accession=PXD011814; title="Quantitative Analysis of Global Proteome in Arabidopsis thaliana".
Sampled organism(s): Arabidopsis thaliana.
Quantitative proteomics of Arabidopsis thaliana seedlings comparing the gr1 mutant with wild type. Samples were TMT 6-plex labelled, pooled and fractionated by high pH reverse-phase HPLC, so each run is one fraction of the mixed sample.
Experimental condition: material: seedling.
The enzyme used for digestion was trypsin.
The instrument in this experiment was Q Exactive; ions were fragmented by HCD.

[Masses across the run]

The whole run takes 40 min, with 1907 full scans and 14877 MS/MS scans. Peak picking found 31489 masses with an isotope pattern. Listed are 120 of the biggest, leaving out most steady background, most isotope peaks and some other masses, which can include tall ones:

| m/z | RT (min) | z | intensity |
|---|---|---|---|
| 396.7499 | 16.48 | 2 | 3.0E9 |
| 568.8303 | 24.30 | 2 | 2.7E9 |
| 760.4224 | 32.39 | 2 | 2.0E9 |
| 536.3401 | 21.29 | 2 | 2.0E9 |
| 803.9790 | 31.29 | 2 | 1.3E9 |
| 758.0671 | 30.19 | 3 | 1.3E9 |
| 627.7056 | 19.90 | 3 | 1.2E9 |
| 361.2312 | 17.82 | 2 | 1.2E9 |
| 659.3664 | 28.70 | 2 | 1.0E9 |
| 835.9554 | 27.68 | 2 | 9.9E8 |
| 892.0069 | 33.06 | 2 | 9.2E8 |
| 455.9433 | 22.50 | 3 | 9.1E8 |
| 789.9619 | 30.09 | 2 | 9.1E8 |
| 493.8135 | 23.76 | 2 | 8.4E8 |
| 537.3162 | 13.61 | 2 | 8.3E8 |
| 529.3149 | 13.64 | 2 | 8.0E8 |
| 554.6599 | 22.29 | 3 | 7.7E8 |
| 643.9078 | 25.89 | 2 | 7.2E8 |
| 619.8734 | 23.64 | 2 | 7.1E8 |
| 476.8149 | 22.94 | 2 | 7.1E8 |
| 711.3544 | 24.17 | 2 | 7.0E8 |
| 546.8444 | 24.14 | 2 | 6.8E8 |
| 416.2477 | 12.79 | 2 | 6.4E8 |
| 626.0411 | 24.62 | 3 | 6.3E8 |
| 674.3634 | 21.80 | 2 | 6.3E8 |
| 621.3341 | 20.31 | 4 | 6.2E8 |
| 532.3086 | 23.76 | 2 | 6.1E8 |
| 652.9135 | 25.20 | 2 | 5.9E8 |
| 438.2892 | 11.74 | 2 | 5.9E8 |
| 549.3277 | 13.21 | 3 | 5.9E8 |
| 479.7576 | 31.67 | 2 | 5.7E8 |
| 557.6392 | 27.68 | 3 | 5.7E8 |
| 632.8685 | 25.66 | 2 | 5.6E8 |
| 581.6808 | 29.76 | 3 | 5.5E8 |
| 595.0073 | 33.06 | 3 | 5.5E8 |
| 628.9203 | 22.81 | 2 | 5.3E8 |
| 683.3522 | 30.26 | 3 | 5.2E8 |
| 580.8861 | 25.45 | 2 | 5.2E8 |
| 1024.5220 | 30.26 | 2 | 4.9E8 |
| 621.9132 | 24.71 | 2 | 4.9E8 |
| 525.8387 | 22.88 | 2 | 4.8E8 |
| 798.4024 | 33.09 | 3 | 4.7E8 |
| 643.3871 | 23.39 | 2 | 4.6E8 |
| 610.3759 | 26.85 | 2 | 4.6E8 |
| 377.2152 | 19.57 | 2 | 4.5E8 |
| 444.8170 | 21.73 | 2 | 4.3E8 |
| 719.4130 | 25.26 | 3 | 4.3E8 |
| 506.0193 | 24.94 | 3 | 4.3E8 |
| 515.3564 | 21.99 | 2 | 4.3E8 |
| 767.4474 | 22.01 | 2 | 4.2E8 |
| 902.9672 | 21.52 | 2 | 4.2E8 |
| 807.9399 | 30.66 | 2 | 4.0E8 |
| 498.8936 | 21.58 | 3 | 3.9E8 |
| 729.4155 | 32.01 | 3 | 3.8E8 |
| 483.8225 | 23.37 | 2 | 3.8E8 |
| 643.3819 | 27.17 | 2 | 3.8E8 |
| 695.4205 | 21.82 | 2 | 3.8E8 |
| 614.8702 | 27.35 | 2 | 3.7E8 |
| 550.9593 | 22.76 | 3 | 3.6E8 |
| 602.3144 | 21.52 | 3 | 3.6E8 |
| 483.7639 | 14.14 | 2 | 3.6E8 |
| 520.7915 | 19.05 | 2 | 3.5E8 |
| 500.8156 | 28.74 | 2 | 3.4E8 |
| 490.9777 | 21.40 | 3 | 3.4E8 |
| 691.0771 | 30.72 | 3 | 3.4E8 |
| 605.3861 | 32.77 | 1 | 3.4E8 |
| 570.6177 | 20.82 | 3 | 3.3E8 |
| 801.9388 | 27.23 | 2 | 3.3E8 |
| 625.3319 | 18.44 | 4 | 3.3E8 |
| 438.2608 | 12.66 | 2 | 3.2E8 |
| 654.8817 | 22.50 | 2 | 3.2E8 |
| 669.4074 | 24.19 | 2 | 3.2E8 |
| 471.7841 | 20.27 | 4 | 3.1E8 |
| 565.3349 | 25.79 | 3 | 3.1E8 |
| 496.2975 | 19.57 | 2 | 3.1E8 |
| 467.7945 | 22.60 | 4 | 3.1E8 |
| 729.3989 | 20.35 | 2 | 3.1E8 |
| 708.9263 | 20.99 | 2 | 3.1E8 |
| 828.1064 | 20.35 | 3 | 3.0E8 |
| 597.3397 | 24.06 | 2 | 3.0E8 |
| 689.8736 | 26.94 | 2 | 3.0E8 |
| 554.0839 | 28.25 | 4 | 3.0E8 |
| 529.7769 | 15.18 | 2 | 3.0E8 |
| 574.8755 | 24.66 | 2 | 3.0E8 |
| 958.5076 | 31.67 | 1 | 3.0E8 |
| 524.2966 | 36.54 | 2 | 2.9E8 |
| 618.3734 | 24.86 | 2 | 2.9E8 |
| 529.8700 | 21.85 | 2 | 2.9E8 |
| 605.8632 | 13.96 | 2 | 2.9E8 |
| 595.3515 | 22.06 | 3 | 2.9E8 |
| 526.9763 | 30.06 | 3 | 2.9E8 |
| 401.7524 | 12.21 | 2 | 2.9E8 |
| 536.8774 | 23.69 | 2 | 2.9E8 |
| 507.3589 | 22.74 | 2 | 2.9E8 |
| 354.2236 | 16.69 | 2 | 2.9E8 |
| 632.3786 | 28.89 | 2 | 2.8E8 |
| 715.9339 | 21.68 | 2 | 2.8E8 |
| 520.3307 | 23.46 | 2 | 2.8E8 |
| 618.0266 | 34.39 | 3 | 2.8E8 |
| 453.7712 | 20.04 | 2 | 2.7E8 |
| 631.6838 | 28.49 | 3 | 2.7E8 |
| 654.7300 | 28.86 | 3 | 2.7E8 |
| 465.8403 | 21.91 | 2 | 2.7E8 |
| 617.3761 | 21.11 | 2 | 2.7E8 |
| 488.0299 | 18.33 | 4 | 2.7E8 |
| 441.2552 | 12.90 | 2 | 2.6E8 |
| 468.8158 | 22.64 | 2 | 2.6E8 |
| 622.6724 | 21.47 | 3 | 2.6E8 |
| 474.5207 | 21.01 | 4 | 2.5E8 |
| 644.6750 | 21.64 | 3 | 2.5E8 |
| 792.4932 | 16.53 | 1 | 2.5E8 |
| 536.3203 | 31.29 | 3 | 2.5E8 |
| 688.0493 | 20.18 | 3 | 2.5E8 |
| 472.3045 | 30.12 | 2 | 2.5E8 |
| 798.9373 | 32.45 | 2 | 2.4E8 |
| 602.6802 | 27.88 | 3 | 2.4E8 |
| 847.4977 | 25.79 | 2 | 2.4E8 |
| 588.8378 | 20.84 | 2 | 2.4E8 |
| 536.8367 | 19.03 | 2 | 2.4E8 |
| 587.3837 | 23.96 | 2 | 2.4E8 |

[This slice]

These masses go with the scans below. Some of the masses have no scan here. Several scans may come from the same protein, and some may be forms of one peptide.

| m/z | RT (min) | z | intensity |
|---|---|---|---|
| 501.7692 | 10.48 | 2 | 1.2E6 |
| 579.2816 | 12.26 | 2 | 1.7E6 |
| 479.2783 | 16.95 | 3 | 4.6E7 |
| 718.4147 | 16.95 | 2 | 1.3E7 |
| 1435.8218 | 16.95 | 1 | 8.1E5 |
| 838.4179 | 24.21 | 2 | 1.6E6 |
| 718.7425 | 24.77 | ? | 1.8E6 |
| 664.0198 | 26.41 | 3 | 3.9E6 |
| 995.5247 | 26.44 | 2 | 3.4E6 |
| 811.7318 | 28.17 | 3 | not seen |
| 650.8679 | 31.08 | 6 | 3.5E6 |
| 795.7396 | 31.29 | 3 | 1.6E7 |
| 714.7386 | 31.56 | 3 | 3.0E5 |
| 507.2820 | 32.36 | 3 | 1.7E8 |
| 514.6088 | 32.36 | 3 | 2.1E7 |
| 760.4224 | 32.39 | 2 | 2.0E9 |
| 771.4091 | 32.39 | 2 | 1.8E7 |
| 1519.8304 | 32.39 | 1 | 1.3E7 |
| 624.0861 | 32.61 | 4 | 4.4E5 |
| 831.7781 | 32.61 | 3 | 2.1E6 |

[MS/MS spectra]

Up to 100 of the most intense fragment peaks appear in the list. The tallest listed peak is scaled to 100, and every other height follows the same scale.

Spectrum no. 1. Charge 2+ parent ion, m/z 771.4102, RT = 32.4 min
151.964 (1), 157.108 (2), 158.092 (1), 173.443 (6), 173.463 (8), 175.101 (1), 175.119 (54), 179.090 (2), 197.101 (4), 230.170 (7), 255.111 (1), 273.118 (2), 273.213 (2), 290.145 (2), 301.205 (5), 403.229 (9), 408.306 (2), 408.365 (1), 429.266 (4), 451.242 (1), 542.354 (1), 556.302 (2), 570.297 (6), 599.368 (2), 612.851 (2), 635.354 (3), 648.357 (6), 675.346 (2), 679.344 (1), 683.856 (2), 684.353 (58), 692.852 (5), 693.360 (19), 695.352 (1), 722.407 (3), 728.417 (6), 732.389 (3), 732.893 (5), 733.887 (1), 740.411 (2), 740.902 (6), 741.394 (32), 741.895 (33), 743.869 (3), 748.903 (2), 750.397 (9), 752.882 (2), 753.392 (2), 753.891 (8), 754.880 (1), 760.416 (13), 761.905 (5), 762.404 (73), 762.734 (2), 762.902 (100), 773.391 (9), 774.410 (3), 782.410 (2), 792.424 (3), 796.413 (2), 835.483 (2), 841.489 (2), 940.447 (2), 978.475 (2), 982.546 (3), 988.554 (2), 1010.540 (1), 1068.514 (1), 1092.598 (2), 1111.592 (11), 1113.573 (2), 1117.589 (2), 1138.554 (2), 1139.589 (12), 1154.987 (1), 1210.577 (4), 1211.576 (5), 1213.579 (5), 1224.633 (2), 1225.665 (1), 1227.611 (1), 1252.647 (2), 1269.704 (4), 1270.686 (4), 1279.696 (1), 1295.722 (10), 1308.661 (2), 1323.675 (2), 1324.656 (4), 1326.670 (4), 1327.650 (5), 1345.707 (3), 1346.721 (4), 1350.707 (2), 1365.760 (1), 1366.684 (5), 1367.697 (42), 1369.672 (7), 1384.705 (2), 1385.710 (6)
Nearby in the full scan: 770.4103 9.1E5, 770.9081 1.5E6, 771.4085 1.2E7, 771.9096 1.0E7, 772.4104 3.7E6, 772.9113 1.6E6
Assignments: y1 = 175.119, y2 = 290.145, y3 = 403.229, y5 = 679.344, y6 = 792.424, b1 = 301.205, b2 = 429.266, b3 = 542.354, b4 = 599.368, b5 = 750.397, b7 = 1010.540, b8 = 1139.589, b10 = 1367.697, y1-H2O = 157.108, y1-NH3 = 158.092, y2-NH3 = 273.118, y6-H2O = 774.410, b5-H2O = 732.389, a1 = 273.213, a7 = 982.546, a8 = 1111.592, precursor-H2O²⁺ = 762.404, precursor-NH3²⁺ = 762.902, intact tag = 230.170
Shortlist:
  (+229.16)-AQLGEIFELDR, carrying a sodium ion in place of a proton (+21.982 Da) at an undetermined site | 90%

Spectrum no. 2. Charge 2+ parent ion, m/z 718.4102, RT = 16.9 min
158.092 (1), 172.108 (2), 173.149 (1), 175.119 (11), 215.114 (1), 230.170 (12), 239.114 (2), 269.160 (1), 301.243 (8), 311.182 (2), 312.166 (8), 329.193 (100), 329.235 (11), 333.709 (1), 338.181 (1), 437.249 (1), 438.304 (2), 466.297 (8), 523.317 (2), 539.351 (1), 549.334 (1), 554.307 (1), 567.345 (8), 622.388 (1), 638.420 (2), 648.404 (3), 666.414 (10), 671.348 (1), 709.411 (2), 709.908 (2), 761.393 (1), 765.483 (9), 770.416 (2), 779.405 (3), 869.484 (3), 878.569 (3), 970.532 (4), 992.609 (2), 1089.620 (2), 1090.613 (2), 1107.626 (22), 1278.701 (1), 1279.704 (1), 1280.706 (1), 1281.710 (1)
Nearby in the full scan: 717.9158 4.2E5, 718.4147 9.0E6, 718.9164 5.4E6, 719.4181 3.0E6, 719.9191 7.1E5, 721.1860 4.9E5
Assignments: y1 = 175.119, y3 = 329.193, y6 = 671.348, y7 = 770.416, y8 = 869.484, y9 = 970.532, b1 = 329.235, b2 = 466.297, b3 = 567.345, b4 = 666.414, b5 = 765.483, b6 = 878.569, b7 = 992.609, b8 = 1107.626, y1-NH3 = 158.092, y2-NH3 = 215.114, y3-H2O = 311.182, y3-NH3 = 312.166, b3-H2O = 549.334, b4-H2O = 648.404, b8-H2O = 1089.620, b8-NH3 = 1090.613, a1 = 301.243, a2 = 438.304, a3 = 539.351, a4 = 638.420, precursor-H2O²⁺ = 709.411, precursor-NH3²⁺ = 709.908, int HT = 239.114, int HTV = 338.181, int HTVV = 437.249, intact tag = 230.170
Shortlist:
  (+229.16)-VHTVVLNDPGR | 90%

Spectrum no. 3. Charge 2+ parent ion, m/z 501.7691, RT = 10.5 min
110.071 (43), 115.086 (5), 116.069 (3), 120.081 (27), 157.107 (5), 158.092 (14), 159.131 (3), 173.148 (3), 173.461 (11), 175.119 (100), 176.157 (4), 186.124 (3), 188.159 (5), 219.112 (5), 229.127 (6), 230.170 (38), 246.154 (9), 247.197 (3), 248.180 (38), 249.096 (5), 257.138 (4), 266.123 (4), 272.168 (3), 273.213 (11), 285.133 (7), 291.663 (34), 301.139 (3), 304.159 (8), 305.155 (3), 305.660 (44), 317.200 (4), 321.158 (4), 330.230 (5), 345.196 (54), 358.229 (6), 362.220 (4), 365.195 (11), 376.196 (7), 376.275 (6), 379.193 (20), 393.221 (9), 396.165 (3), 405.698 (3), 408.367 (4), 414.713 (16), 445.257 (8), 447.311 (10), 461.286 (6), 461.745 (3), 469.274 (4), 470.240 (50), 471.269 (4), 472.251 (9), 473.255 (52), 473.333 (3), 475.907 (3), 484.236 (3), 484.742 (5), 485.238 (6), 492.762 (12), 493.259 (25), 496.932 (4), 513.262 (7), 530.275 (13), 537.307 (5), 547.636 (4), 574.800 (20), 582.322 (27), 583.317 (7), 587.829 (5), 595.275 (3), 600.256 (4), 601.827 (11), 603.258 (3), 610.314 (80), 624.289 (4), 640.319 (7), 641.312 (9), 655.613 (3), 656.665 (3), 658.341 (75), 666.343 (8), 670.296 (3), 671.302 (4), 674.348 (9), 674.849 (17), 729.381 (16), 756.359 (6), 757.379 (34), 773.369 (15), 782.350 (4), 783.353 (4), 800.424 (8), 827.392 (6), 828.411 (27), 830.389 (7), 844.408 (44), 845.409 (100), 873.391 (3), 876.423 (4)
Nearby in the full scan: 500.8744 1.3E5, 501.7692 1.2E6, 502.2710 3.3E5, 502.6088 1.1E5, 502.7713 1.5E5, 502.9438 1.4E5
Assignments: no assignments
Shortlist: unknown

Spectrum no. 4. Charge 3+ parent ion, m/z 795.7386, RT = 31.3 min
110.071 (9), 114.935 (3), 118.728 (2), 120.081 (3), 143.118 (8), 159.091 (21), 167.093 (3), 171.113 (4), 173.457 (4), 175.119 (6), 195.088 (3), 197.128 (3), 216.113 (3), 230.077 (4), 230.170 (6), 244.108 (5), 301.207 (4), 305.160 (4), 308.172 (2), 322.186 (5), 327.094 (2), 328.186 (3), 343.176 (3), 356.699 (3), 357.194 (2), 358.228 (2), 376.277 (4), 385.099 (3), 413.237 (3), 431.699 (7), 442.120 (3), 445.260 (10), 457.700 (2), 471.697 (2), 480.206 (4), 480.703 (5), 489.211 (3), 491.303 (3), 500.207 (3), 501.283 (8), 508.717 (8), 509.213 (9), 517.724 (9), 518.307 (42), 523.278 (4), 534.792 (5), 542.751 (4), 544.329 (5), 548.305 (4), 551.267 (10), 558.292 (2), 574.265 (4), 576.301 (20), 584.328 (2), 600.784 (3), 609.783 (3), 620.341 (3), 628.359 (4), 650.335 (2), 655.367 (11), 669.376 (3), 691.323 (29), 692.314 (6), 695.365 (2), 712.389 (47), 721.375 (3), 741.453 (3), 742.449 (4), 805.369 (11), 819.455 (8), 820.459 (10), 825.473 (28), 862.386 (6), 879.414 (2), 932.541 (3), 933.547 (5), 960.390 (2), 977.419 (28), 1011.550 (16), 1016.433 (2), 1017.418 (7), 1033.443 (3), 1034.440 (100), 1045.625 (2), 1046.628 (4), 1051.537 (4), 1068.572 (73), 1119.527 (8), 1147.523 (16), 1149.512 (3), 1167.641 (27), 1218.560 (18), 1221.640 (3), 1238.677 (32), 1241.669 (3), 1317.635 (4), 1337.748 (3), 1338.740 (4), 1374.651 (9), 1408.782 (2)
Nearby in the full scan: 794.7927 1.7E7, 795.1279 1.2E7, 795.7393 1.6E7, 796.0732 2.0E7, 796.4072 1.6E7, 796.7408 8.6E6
Assignments: y1 = 175.119, y2 = 322.186, y4 = 518.307, y5 = 655.367, y5²⁺ = 328.186, y6 = 712.389, y6²⁺ = 356.699, y7 = 825.473, y7²⁺ = 413.237, y8 = 1011.550, y9 = 1068.572, y9²⁺ = 534.792, y10 = 1167.641, y10²⁺ = 584.328, y11 = 1238.677, y13 = 1408.782, b1 = 301.207, b2 = 358.228, b3 = 445.260, b4 = 576.301, b5 = 691.323, b6 = 805.369, b7 = 862.386, b8 = 977.419, b9 = 1034.440, b10 = 1147.523, b11 = 1218.560, b12 = 1317.635, b13 = 1374.651, y2-NH3 = 305.160, y4-NH3 = 501.283, y6-NH3 = 695.365, y9-NH3 = 1051.537, y11-NH3 = 1221.640, b4-H2O = 558.292, b8-NH3 = 960.390, b9-H2O = 1016.433, b9-NH3 = 1017.418, a4 = 548.305, a10 = 1119.527, int GI-CO = 143.118, int GH-CO = 167.093, int GI = 171.113, int GH = 195.088, int PV = 197.128, int GW-CO = 216.113, int DN = 230.077, int GW = 244.108, int LGH = 308.172, int VGW = 343.176, int GWL = 357.194, imm. H = 110.071, imm. F = 120.081, imm. W = 159.091, intact tag = 230.170
Shortlist:
  (+229.16)-AGSMDNGDGIAVGWLGHPVFR | 99%

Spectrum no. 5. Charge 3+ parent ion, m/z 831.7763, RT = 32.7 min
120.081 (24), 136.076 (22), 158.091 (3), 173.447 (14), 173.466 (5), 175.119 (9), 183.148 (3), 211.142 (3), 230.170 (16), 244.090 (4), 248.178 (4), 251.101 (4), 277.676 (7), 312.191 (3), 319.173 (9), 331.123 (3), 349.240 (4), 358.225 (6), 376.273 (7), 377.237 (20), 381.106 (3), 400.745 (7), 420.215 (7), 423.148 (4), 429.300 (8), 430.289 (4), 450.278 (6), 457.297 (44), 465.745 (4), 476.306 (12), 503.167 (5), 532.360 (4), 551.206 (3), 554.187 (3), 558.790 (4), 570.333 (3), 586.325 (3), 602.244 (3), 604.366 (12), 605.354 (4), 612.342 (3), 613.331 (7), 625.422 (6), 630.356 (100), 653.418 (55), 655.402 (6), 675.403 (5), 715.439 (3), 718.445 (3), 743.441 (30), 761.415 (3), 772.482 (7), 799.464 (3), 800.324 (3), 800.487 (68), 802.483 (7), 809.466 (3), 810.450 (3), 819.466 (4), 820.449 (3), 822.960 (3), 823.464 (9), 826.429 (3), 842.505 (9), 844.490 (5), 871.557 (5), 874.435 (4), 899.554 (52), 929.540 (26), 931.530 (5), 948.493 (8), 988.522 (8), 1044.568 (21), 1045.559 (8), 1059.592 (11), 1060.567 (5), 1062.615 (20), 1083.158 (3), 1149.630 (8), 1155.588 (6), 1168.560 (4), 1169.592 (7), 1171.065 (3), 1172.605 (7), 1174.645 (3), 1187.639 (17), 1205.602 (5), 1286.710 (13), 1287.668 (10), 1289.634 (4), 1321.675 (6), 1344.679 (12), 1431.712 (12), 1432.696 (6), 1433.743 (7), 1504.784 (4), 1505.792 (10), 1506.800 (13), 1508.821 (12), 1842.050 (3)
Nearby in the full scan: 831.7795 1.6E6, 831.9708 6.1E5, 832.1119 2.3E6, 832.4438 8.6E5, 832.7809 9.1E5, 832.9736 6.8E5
Assignments: y1 = 175.119, y3 = 319.173, y4 = 420.215, y6 = 630.356, y7 = 743.441, y8 = 842.505, y9 = 929.540, y10 = 1044.568, y12 = 1287.668, y13 = 1344.679, y14 = 1431.712, b2 = 358.225, b3 = 457.297, b5 = 653.418, b6 = 800.487, b7 = 899.554, b8 = 1062.615, y1-NH3 = 158.091, y6-H2O = 612.342, y6-NH3 = 613.331, y11-NH3 = 1155.588, a3 = 429.300, a5 = 625.422, a7 = 871.557, int IP-CO = 183.148, int IP = 211.142, int YS = 251.101, int PLT = 312.191, int QDS = 331.123, int YSGD = 423.148, imm. F = 120.081, imm. Y = 136.076, intact tag = 230.170
Shortlist:
  (+229.16)-AGVPVFVYSGDQDSVIPLTGSR | 99%

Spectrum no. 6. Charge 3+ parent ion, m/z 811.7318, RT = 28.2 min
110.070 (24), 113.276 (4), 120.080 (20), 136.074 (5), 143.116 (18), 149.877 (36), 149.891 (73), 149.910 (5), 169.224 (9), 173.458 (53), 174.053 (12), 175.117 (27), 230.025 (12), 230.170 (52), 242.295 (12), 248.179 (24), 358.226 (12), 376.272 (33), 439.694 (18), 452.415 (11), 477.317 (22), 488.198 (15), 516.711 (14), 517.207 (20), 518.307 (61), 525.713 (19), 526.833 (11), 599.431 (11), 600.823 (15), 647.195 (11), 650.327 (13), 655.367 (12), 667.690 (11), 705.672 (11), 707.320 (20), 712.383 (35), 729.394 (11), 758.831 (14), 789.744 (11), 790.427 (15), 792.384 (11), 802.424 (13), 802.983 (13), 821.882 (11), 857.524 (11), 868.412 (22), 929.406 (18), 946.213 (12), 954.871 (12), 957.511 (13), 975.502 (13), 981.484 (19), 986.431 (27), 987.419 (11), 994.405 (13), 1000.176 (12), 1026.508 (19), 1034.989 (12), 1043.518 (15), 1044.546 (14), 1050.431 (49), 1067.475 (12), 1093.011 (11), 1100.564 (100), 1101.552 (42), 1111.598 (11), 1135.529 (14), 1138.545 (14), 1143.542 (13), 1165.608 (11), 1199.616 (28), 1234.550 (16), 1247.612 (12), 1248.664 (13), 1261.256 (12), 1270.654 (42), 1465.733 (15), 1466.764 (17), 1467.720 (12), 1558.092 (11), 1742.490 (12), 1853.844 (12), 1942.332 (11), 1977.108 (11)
Compared with scan 4, the neutral mass is about 47.98 Da heavier. Recurring here: scan 4's b2, y1, y4, y5 and y6.
Assignments: y1 = 175.117, y4 = 518.307, y5 = 655.367, y6 = 712.383, y8 = 1043.518, y9 = 1100.564, y10 = 1199.616, y11 = 1270.654, b2 = 358.226, b5 = 707.320, b9 = 1050.431, b11 = 1234.550, y8-NH3 = 1026.508, y18-NH3²⁺ = 986.431, b8-CH4SO = 929.406, imm. H = 110.070, imm. F = 120.080, intact tag = 230.170
Shortlist:
  (+229.16)-AGSM(+15.99)DNGDGIAVGW(+31.99)LGHPVFR | 85%
  something unlisted | 15%

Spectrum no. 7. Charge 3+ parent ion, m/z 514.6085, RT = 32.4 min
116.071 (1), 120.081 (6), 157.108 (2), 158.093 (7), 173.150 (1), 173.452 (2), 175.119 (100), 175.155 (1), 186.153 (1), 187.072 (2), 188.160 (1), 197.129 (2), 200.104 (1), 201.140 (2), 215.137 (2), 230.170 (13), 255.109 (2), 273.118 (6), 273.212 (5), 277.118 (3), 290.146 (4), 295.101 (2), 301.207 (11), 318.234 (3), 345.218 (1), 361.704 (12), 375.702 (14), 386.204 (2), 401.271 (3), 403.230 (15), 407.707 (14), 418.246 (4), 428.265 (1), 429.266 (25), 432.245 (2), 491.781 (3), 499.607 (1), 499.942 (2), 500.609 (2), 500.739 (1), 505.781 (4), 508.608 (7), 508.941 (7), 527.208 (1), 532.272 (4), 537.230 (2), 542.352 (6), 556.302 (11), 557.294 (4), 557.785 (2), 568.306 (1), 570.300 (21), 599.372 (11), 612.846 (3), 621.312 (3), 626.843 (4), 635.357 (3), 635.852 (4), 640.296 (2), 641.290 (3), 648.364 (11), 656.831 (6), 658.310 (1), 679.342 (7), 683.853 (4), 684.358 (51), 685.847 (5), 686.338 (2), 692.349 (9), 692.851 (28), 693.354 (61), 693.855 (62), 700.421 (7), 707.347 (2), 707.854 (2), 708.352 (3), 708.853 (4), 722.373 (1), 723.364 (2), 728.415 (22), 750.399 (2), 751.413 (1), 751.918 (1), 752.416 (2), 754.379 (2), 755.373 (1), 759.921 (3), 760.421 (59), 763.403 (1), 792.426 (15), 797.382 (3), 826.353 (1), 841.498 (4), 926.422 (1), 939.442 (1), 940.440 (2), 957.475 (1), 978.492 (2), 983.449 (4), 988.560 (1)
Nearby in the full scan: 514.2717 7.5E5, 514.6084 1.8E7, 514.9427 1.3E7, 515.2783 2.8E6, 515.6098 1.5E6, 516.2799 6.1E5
Same neutral mass as scan 1, at another charge and at about the same time. Recurring here: scan 1's b3, b4, b5, y1, y2, y3, y5 and y6.
Assignments: y1 = 175.119, y2 = 290.146, y3 = 403.230, y4 = 532.272, y5 = 679.342, y6 = 792.426, y8²⁺ = 500.739, y10²⁺ = 621.312, b1 = 301.207, b2 = 429.266, b3 = 542.352, b4 = 599.372, b5 = 750.399, y1-H2O = 157.108, y1-NH3 = 158.093, y2-NH3 = 273.118, y3-NH3 = 386.204, y7-NH3 = 926.422, y8-NH3 = 983.449, a1 = 273.212, a2 = 401.271, precursor-H2O³⁺ = 508.608, imm. F = 120.081, intact tag = 230.170, precursor-H2O³⁺+i = 508.941
Shortlist:
  (+229.16)-AQLGEIFELDR and a sodium ion in place of a proton (+21.982 Da), position not fixed by the fragments | 90%

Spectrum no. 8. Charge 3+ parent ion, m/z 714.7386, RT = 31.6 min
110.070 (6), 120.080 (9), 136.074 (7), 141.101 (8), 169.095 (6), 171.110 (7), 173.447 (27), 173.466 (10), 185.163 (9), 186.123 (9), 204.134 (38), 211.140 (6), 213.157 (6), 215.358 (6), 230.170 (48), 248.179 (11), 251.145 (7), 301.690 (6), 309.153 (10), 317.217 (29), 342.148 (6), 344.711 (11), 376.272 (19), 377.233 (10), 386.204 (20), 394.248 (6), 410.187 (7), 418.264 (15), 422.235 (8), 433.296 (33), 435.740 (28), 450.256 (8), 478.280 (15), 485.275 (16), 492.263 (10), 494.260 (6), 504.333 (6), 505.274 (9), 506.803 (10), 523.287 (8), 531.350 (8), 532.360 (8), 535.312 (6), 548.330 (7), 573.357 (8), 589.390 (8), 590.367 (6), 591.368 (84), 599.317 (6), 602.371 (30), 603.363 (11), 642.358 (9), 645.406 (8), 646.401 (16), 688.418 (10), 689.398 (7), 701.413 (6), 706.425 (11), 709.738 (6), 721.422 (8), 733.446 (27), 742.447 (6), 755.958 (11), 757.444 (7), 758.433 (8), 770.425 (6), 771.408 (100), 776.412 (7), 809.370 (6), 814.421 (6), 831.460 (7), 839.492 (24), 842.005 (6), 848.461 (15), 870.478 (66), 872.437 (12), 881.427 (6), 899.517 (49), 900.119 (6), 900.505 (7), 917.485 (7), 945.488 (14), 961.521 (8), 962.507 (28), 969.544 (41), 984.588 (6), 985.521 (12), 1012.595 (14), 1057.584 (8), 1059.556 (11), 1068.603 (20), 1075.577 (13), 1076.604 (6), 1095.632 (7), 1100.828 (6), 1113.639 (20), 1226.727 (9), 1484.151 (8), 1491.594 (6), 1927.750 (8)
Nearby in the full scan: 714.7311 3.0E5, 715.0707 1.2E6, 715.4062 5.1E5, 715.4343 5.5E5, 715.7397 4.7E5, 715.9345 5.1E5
Assignments: no assignments
Shortlist: no confident match

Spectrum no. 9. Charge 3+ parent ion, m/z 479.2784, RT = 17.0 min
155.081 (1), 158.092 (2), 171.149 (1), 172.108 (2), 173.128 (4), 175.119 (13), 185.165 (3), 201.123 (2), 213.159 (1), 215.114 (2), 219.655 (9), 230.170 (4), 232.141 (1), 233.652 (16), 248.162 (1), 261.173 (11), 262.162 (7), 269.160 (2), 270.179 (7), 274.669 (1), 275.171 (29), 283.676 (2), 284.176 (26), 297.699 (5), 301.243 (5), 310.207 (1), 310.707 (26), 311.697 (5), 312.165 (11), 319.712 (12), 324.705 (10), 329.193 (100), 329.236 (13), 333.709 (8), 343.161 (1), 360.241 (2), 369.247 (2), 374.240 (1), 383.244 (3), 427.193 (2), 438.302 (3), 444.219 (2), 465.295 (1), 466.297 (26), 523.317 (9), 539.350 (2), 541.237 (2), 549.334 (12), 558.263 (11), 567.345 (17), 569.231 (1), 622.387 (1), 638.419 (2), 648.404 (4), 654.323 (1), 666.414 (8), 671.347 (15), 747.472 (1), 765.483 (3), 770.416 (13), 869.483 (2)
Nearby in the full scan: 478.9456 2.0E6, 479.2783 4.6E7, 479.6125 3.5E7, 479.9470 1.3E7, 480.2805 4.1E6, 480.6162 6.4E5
The same neutral mass as scan 2, at another charge and at about the same time. Recurring here: scan 2's b3, b4, b5, y1, y3, y6, y7 and y8.
Assignments: y1 = 175.119, y2 = 232.141, y3 = 329.193, y4 = 444.219, y5 = 558.263, y6 = 671.347, y7 = 770.416, y8 = 869.483, b1 = 329.236, b2 = 466.297, b2²⁺ = 233.652, b3 = 567.345, b3²⁺ = 284.176, b4 = 666.414, b4²⁺ = 333.709, b5 = 765.483, b5²⁺ = 383.244, y1-NH3 = 158.092, y2-NH3 = 215.114, y3-NH3 = 312.165, y4-NH3 = 427.193, y5-NH3 = 541.237, y6-NH3 = 654.323, b3-H2O = 549.334, b3-H2O²⁺ = 275.171, b4-H2O = 648.404, b4-H2O²⁺ = 324.705, b5-H2O = 747.472, b5-H2O²⁺ = 374.240, a1 = 301.243, a2 = 438.302, a3 = 539.350, a4 = 638.419, int PG = 155.081, int TV-CO = 173.128, int VL-CO = 185.165, int TV = 201.123, int VL = 213.159, int LND = 343.161, intact tag = 230.170
Shortlist:
  (+229.16)-VHTVVLNDPGR | 99%

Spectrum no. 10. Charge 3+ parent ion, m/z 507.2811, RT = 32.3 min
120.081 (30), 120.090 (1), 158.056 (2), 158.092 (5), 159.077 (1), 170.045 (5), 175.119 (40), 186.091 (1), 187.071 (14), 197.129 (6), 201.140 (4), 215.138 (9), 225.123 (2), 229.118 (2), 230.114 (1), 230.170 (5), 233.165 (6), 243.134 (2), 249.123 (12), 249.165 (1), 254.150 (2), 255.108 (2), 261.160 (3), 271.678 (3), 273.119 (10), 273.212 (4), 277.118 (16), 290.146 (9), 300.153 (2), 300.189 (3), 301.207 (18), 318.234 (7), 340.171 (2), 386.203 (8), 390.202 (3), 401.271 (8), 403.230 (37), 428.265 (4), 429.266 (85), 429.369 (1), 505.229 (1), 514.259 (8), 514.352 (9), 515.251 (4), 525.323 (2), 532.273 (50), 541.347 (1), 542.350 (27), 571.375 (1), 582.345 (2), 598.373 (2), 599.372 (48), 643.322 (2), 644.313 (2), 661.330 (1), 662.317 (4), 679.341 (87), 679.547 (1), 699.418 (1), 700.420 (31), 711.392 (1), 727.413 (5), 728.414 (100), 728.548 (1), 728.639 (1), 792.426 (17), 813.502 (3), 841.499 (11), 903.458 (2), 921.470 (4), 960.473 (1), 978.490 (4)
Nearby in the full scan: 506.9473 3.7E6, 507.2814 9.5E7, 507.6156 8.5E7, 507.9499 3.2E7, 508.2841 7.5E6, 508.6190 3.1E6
Relative to scan 7, the neutral mass is about 21.98 Da lighter. The peaks in common include that scan's b3, b4, y1, y2, y3, y4, y5 and y6. Shifted by that mass: that scan's b5 to 728.414.
Assignments: y1 = 175.119, y2 = 290.146, y3 = 403.230, y4 = 532.273, y5 = 679.341, y5²⁺ = 340.171, y6 = 792.426, y7 = 921.470, y8 = 978.490, b1 = 301.207, b2 = 429.266, b3 = 542.350, b4 = 599.372, b5 = 728.414, b6 = 841.499, y1-NH3 = 158.092, y2-NH3 = 273.119, y3-NH3 = 386.203, y4-H2O = 514.259, y4-NH3 = 515.251, y5-H2O = 661.330, y5-NH3 = 662.317, y7-H2O = 903.458, y8-H2O = 960.473, b3-NH3 = 525.323, b4-NH3 = 582.345, b5-NH3 = 711.392, a1 = 273.212, a2 = 401.271, a3 = 514.352, a4 = 571.375, a5 = 700.420, a6 = 813.502, int GE-CO = 159.077, int GE = 187.071, int EI-CO = 215.138, int EI-H2O = 225.123, int LD = 229.118, int IF-CO = 233.165, int EI = 243.134, int FE-CO = 249.123, int IF = 261.160, int FE = 277.118, int EIF = 390.202, int FELD = 505.229, imm. F = 120.081, intact tag = 230.170
Shortlist:
  (+229.16)-AQLGEIFELDR | 99%

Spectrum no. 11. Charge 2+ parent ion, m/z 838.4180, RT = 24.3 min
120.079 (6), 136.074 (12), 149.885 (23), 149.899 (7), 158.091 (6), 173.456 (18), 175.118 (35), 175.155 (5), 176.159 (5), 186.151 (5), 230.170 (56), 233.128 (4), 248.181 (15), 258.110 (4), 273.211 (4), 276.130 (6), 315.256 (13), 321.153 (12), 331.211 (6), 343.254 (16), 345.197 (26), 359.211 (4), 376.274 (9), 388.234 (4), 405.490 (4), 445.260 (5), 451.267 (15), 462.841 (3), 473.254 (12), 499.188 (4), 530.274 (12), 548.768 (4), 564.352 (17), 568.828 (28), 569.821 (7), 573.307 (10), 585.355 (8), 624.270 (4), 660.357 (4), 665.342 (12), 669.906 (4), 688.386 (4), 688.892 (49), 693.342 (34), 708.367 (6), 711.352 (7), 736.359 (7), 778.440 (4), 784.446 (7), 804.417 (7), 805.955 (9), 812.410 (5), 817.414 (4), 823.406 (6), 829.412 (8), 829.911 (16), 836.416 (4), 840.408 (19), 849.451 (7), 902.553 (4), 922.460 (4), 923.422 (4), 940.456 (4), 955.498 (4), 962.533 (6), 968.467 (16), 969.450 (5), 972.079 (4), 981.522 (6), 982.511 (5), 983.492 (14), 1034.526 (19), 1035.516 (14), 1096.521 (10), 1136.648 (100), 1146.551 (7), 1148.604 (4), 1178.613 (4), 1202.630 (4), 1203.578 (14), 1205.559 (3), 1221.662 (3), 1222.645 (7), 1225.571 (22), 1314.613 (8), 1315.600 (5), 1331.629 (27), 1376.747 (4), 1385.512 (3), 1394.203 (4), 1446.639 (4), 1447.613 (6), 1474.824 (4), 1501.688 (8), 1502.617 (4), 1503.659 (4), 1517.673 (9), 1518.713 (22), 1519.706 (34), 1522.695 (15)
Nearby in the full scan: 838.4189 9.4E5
Assignments: y1 = 175.118, y3 = 451.267, y5 = 708.367, y6 = 836.416, y7 = 983.492, y8 = 1146.551, y9 = 1203.578, y10 = 1331.629, b1 = 345.197, b2 = 473.254, b3 = 530.274, b4 = 693.342, b5 = 840.408, b6 = 968.467, b7 = 1096.521, b8 = 1225.571, b10 = 1501.688, y1-NH3 = 158.091, y2-NH3 = 321.153, y10-NH3 = 1314.613, a2 = 445.260, a4 = 665.342, a5 = 812.410, precursor-H2O²⁺ = 829.412, precursor-NH3²⁺ = 829.911, imm. F = 120.079, imm. Y = 136.074, intact tag = 230.170
Shortlist:
  (+229.16)-DQGYFQQEIYR | 99%

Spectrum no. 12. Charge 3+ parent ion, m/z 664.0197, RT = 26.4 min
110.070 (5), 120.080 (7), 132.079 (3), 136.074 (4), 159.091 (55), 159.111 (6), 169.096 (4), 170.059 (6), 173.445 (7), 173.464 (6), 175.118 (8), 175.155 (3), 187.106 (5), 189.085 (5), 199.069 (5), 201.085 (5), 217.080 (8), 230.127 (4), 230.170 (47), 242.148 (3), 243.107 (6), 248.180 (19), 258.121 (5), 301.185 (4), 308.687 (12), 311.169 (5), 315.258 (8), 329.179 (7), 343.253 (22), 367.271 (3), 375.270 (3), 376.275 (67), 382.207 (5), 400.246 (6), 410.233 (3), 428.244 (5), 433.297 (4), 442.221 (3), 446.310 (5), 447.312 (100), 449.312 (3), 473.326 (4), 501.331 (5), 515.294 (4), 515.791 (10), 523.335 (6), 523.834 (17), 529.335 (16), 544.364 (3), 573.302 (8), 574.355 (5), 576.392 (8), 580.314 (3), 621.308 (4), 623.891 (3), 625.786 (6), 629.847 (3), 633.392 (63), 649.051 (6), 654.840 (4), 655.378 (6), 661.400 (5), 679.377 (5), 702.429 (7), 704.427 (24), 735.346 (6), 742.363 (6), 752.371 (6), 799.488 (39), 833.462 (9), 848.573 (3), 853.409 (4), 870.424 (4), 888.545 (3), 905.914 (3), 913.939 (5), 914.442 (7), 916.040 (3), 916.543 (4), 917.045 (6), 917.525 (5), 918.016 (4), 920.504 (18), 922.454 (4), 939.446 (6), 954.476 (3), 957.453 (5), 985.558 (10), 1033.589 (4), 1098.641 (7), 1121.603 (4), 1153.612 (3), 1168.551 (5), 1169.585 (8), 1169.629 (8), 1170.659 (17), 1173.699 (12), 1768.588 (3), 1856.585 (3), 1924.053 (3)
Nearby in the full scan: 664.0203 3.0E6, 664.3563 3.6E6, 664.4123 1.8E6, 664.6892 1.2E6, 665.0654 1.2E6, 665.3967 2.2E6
Assignments: y1 = 376.275, y2 = 447.312, y3 = 633.392, y4 = 704.427, y5 = 833.462, y6 = 920.504, y7 = 1033.589, b2 = 187.106, b5 = 428.244, b8 = 742.363, b9 = 870.424, b10 = 957.453, y3-NH3²⁺ = 308.687, b2-H2O = 169.096, b5-H2O = 410.233, b9-NH3 = 853.409, b10-H2O = 939.446, a2 = 159.111, int SE-CO = 189.085, int SE-H2O = 199.069, int AE = 201.085, int SE = 217.080, int AW-CO = 230.127, int AGL = 242.148, int NQ = 243.107, int AW = 258.121, int QSL-H2O = 311.169, int QSL = 329.179, imm. W = 159.091, intact tag = 230.170
Shortlist:
  VSAGLAENQSLSEAWAK(+229.16) | 99%

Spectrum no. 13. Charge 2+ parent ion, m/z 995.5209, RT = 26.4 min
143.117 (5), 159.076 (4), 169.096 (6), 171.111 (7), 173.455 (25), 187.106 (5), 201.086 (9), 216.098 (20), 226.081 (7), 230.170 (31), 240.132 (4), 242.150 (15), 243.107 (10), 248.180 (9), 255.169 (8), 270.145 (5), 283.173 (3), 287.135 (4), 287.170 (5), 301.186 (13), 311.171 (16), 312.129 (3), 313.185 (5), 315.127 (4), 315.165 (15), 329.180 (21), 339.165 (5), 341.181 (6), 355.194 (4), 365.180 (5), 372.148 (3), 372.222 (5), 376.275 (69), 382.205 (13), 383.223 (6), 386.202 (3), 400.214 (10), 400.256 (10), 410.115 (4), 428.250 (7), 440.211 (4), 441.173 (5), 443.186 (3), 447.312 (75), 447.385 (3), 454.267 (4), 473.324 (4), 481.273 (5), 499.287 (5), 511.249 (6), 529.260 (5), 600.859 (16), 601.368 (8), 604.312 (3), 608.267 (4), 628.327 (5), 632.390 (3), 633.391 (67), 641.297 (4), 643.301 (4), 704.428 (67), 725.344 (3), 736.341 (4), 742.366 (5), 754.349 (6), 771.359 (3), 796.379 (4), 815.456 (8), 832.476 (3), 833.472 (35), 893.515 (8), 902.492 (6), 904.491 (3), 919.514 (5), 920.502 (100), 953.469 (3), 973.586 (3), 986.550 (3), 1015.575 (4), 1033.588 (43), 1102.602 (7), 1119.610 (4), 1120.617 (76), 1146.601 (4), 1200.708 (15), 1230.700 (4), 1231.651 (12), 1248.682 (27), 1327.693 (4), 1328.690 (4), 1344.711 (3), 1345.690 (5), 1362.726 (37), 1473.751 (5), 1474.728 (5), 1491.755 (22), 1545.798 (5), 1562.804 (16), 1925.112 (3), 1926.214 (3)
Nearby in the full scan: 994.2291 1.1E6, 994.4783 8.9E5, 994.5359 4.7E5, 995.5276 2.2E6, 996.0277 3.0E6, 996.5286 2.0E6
Same neutral mass as scan 12, at another charge and at about the same time. The peaks in common include scan 12's b8, y1, y2, y3, y4, y5, y6 and y7.
Assignments: y1 = 376.275, y2 = 447.312, y3 = 633.391, y4 = 704.428, y5 = 833.472, y6 = 920.502, y7 = 1033.588, y8 = 1120.617, y9 = 1248.682, y10 = 1362.726, y11 = 1491.755, y12 = 1562.804, b2 = 187.106, b4 = 315.165, b5 = 428.250, b6 = 499.287, b7 = 628.327, b8 = 742.366, y5-H2O = 815.456, y7-H2O = 1015.575, y8-H2O = 1102.602, y9-NH3 = 1231.651, y10-H2O = 1344.711, y10-NH3 = 1345.690, y11-H2O = 1473.751, y11-NH3 = 1474.728, b2-H2O = 169.096, b3-H2O = 240.132, b6-H2O = 481.273, b8-NH3 = 725.344, a4 = 287.170, a5 = 400.256, int GL-CO = 143.117, int SA = 159.076, int GL = 171.111, int AE = 201.086, int QS = 216.098, int AGL = 242.150, int NQ = 243.107, int QSL-H2O = 311.171, int AGLA = 313.185, int AEN = 315.127, int QSL = 329.180, int ENQ = 372.148, int AENQ = 443.186, intact tag = 230.170
Shortlist:
  VSAGLAENQSLSEAWAK(+229.16) | 99%

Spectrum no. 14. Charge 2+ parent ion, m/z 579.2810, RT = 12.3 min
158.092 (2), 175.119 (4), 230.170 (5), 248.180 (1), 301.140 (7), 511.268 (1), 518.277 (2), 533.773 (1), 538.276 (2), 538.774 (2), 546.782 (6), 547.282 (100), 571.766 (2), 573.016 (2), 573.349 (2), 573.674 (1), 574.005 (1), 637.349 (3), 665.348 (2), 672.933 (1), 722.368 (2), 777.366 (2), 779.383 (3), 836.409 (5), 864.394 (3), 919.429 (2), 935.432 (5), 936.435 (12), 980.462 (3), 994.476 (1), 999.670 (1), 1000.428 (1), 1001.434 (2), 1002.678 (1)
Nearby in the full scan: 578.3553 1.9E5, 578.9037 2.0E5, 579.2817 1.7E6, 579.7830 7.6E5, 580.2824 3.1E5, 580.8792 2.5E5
Assignments: y1 = 175.119, b4 = 518.277, b5 = 665.348, b6 = 722.368, b7 = 779.383, b8 = 836.409, y1-NH3 = 158.092, y9-CH4SO = 777.366, a5 = 637.349, precursor-CH4SO²⁺ = 547.282, intact tag = 230.170
Shortlist:
  (+229.16)-SGGSFGGGM(+15.99)R | 90%

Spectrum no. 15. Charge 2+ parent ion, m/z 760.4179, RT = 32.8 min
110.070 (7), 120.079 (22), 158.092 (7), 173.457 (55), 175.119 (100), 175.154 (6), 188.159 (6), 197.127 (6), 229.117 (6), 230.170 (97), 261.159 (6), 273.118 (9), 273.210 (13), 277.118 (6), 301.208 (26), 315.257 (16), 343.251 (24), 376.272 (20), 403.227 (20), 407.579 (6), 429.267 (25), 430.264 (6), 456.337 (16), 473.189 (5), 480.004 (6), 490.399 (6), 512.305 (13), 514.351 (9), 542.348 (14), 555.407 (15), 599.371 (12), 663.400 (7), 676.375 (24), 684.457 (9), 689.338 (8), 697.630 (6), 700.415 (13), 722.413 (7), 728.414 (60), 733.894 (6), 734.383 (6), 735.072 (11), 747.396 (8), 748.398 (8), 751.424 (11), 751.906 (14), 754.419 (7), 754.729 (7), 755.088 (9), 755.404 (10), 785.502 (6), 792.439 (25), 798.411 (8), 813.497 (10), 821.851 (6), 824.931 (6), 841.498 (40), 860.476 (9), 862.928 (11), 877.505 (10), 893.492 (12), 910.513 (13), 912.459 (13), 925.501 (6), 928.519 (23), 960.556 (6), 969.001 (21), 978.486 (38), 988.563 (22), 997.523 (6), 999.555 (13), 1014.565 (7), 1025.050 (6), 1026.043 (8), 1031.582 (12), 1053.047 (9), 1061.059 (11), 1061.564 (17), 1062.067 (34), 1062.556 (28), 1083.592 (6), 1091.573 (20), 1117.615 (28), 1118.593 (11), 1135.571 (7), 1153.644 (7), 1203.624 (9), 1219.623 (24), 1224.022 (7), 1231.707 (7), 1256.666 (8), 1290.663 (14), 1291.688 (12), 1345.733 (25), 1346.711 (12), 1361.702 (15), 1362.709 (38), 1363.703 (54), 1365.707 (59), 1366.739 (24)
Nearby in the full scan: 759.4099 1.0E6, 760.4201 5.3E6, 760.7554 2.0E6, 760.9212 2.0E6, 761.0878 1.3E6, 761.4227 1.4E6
The same neutral mass as scan 10, at another charge and at about the same time. The peaks in common include scan 10's b2, b3, b4, b5, b6, y1, y3 and y8.
Assignments: y1 = 175.119, y3 = 403.227, y8 = 978.486, y9 = 1091.573, y10 = 1219.623, b1 = 301.208, b2 = 429.267, b3 = 542.348, b4 = 599.371, b5 = 728.414, b6 = 841.498, b7 = 988.563, b8 = 1117.615, b10 = 1345.733, y1-NH3 = 158.092, y2-NH3 = 273.118, a1 = 273.210, a3 = 514.351, a5 = 700.415, a6 = 813.497, precursor-H2O²⁺ = 751.424, precursor-NH3²⁺ = 751.906, imm. F = 120.079, intact tag = 230.170
Shortlist:
  (+229.16)-AQLGEIFELDR | 99%

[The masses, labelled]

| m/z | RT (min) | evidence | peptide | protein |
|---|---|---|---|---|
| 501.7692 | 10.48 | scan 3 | unknown | - |
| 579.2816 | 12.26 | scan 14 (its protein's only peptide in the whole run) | (+229.16)-SGGSFGGGM(+15.99)R | RH53 (rests on one peptide) |
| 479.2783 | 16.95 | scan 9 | (+229.16)-VHTVVLNDPGR | psbB |
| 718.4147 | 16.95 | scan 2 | (+229.16)-VHTVVLNDPGR | psbB |
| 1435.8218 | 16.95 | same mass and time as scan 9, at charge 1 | (+229.16)-VHTVVLNDPGR | psbB |
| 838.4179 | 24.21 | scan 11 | (+229.16)-DQGYFQQEIYR | psbB |
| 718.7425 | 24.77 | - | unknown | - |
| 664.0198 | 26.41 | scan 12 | VSAGLAENQSLSEAWAK(+229.16) | psbB |
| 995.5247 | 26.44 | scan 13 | VSAGLAENQSLSEAWAK(+229.16) | psbB |
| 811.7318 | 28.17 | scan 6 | (+229.16)-AGSM(+15.99)DNGDGIAVGW(+31.99)LGHPVFR | psbB |
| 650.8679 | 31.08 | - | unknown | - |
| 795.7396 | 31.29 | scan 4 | (+229.16)-AGSMDNGDGIAVGWLGHPVFR | psbB |
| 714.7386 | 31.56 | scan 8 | unknown | - |
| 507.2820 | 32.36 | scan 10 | (+229.16)-AQLGEIFELDR | psbB |
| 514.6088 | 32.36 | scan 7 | (+229.16)-AQLGEIFELDR with a sodium ion in place of a proton (+21.982 Da) (unlocalised) | psbB |
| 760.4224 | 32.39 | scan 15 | (+229.16)-AQLGEIFELDR | psbB |
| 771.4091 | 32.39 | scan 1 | (+229.16)-AQLGEIFELDR with a sodium ion in place of a proton (+21.982 Da); the site is not settled | psbB |
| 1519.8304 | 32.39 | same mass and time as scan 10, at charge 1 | (+229.16)-AQLGEIFELDR | psbB |
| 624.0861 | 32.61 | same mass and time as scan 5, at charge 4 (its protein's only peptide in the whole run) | (+229.16)-AGVPVFVYSGDQDSVIPLTGSR | SCPL46 (rests on one peptide) |
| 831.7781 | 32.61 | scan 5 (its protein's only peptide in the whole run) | (+229.16)-AGVPVFVYSGDQDSVIPLTGSR | SCPL46 (rests on one peptide) |

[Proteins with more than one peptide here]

- Scans 1, 2, 4, 6, 7, 9, 10, 11, 12, 13 and 15: 5 peptides of Photosystem II CP47 reaction center protein (psbB, P56777). These scans cover residues 8-18, 276-286, 288-304, 327-347 and 424-434 of its 508 residues.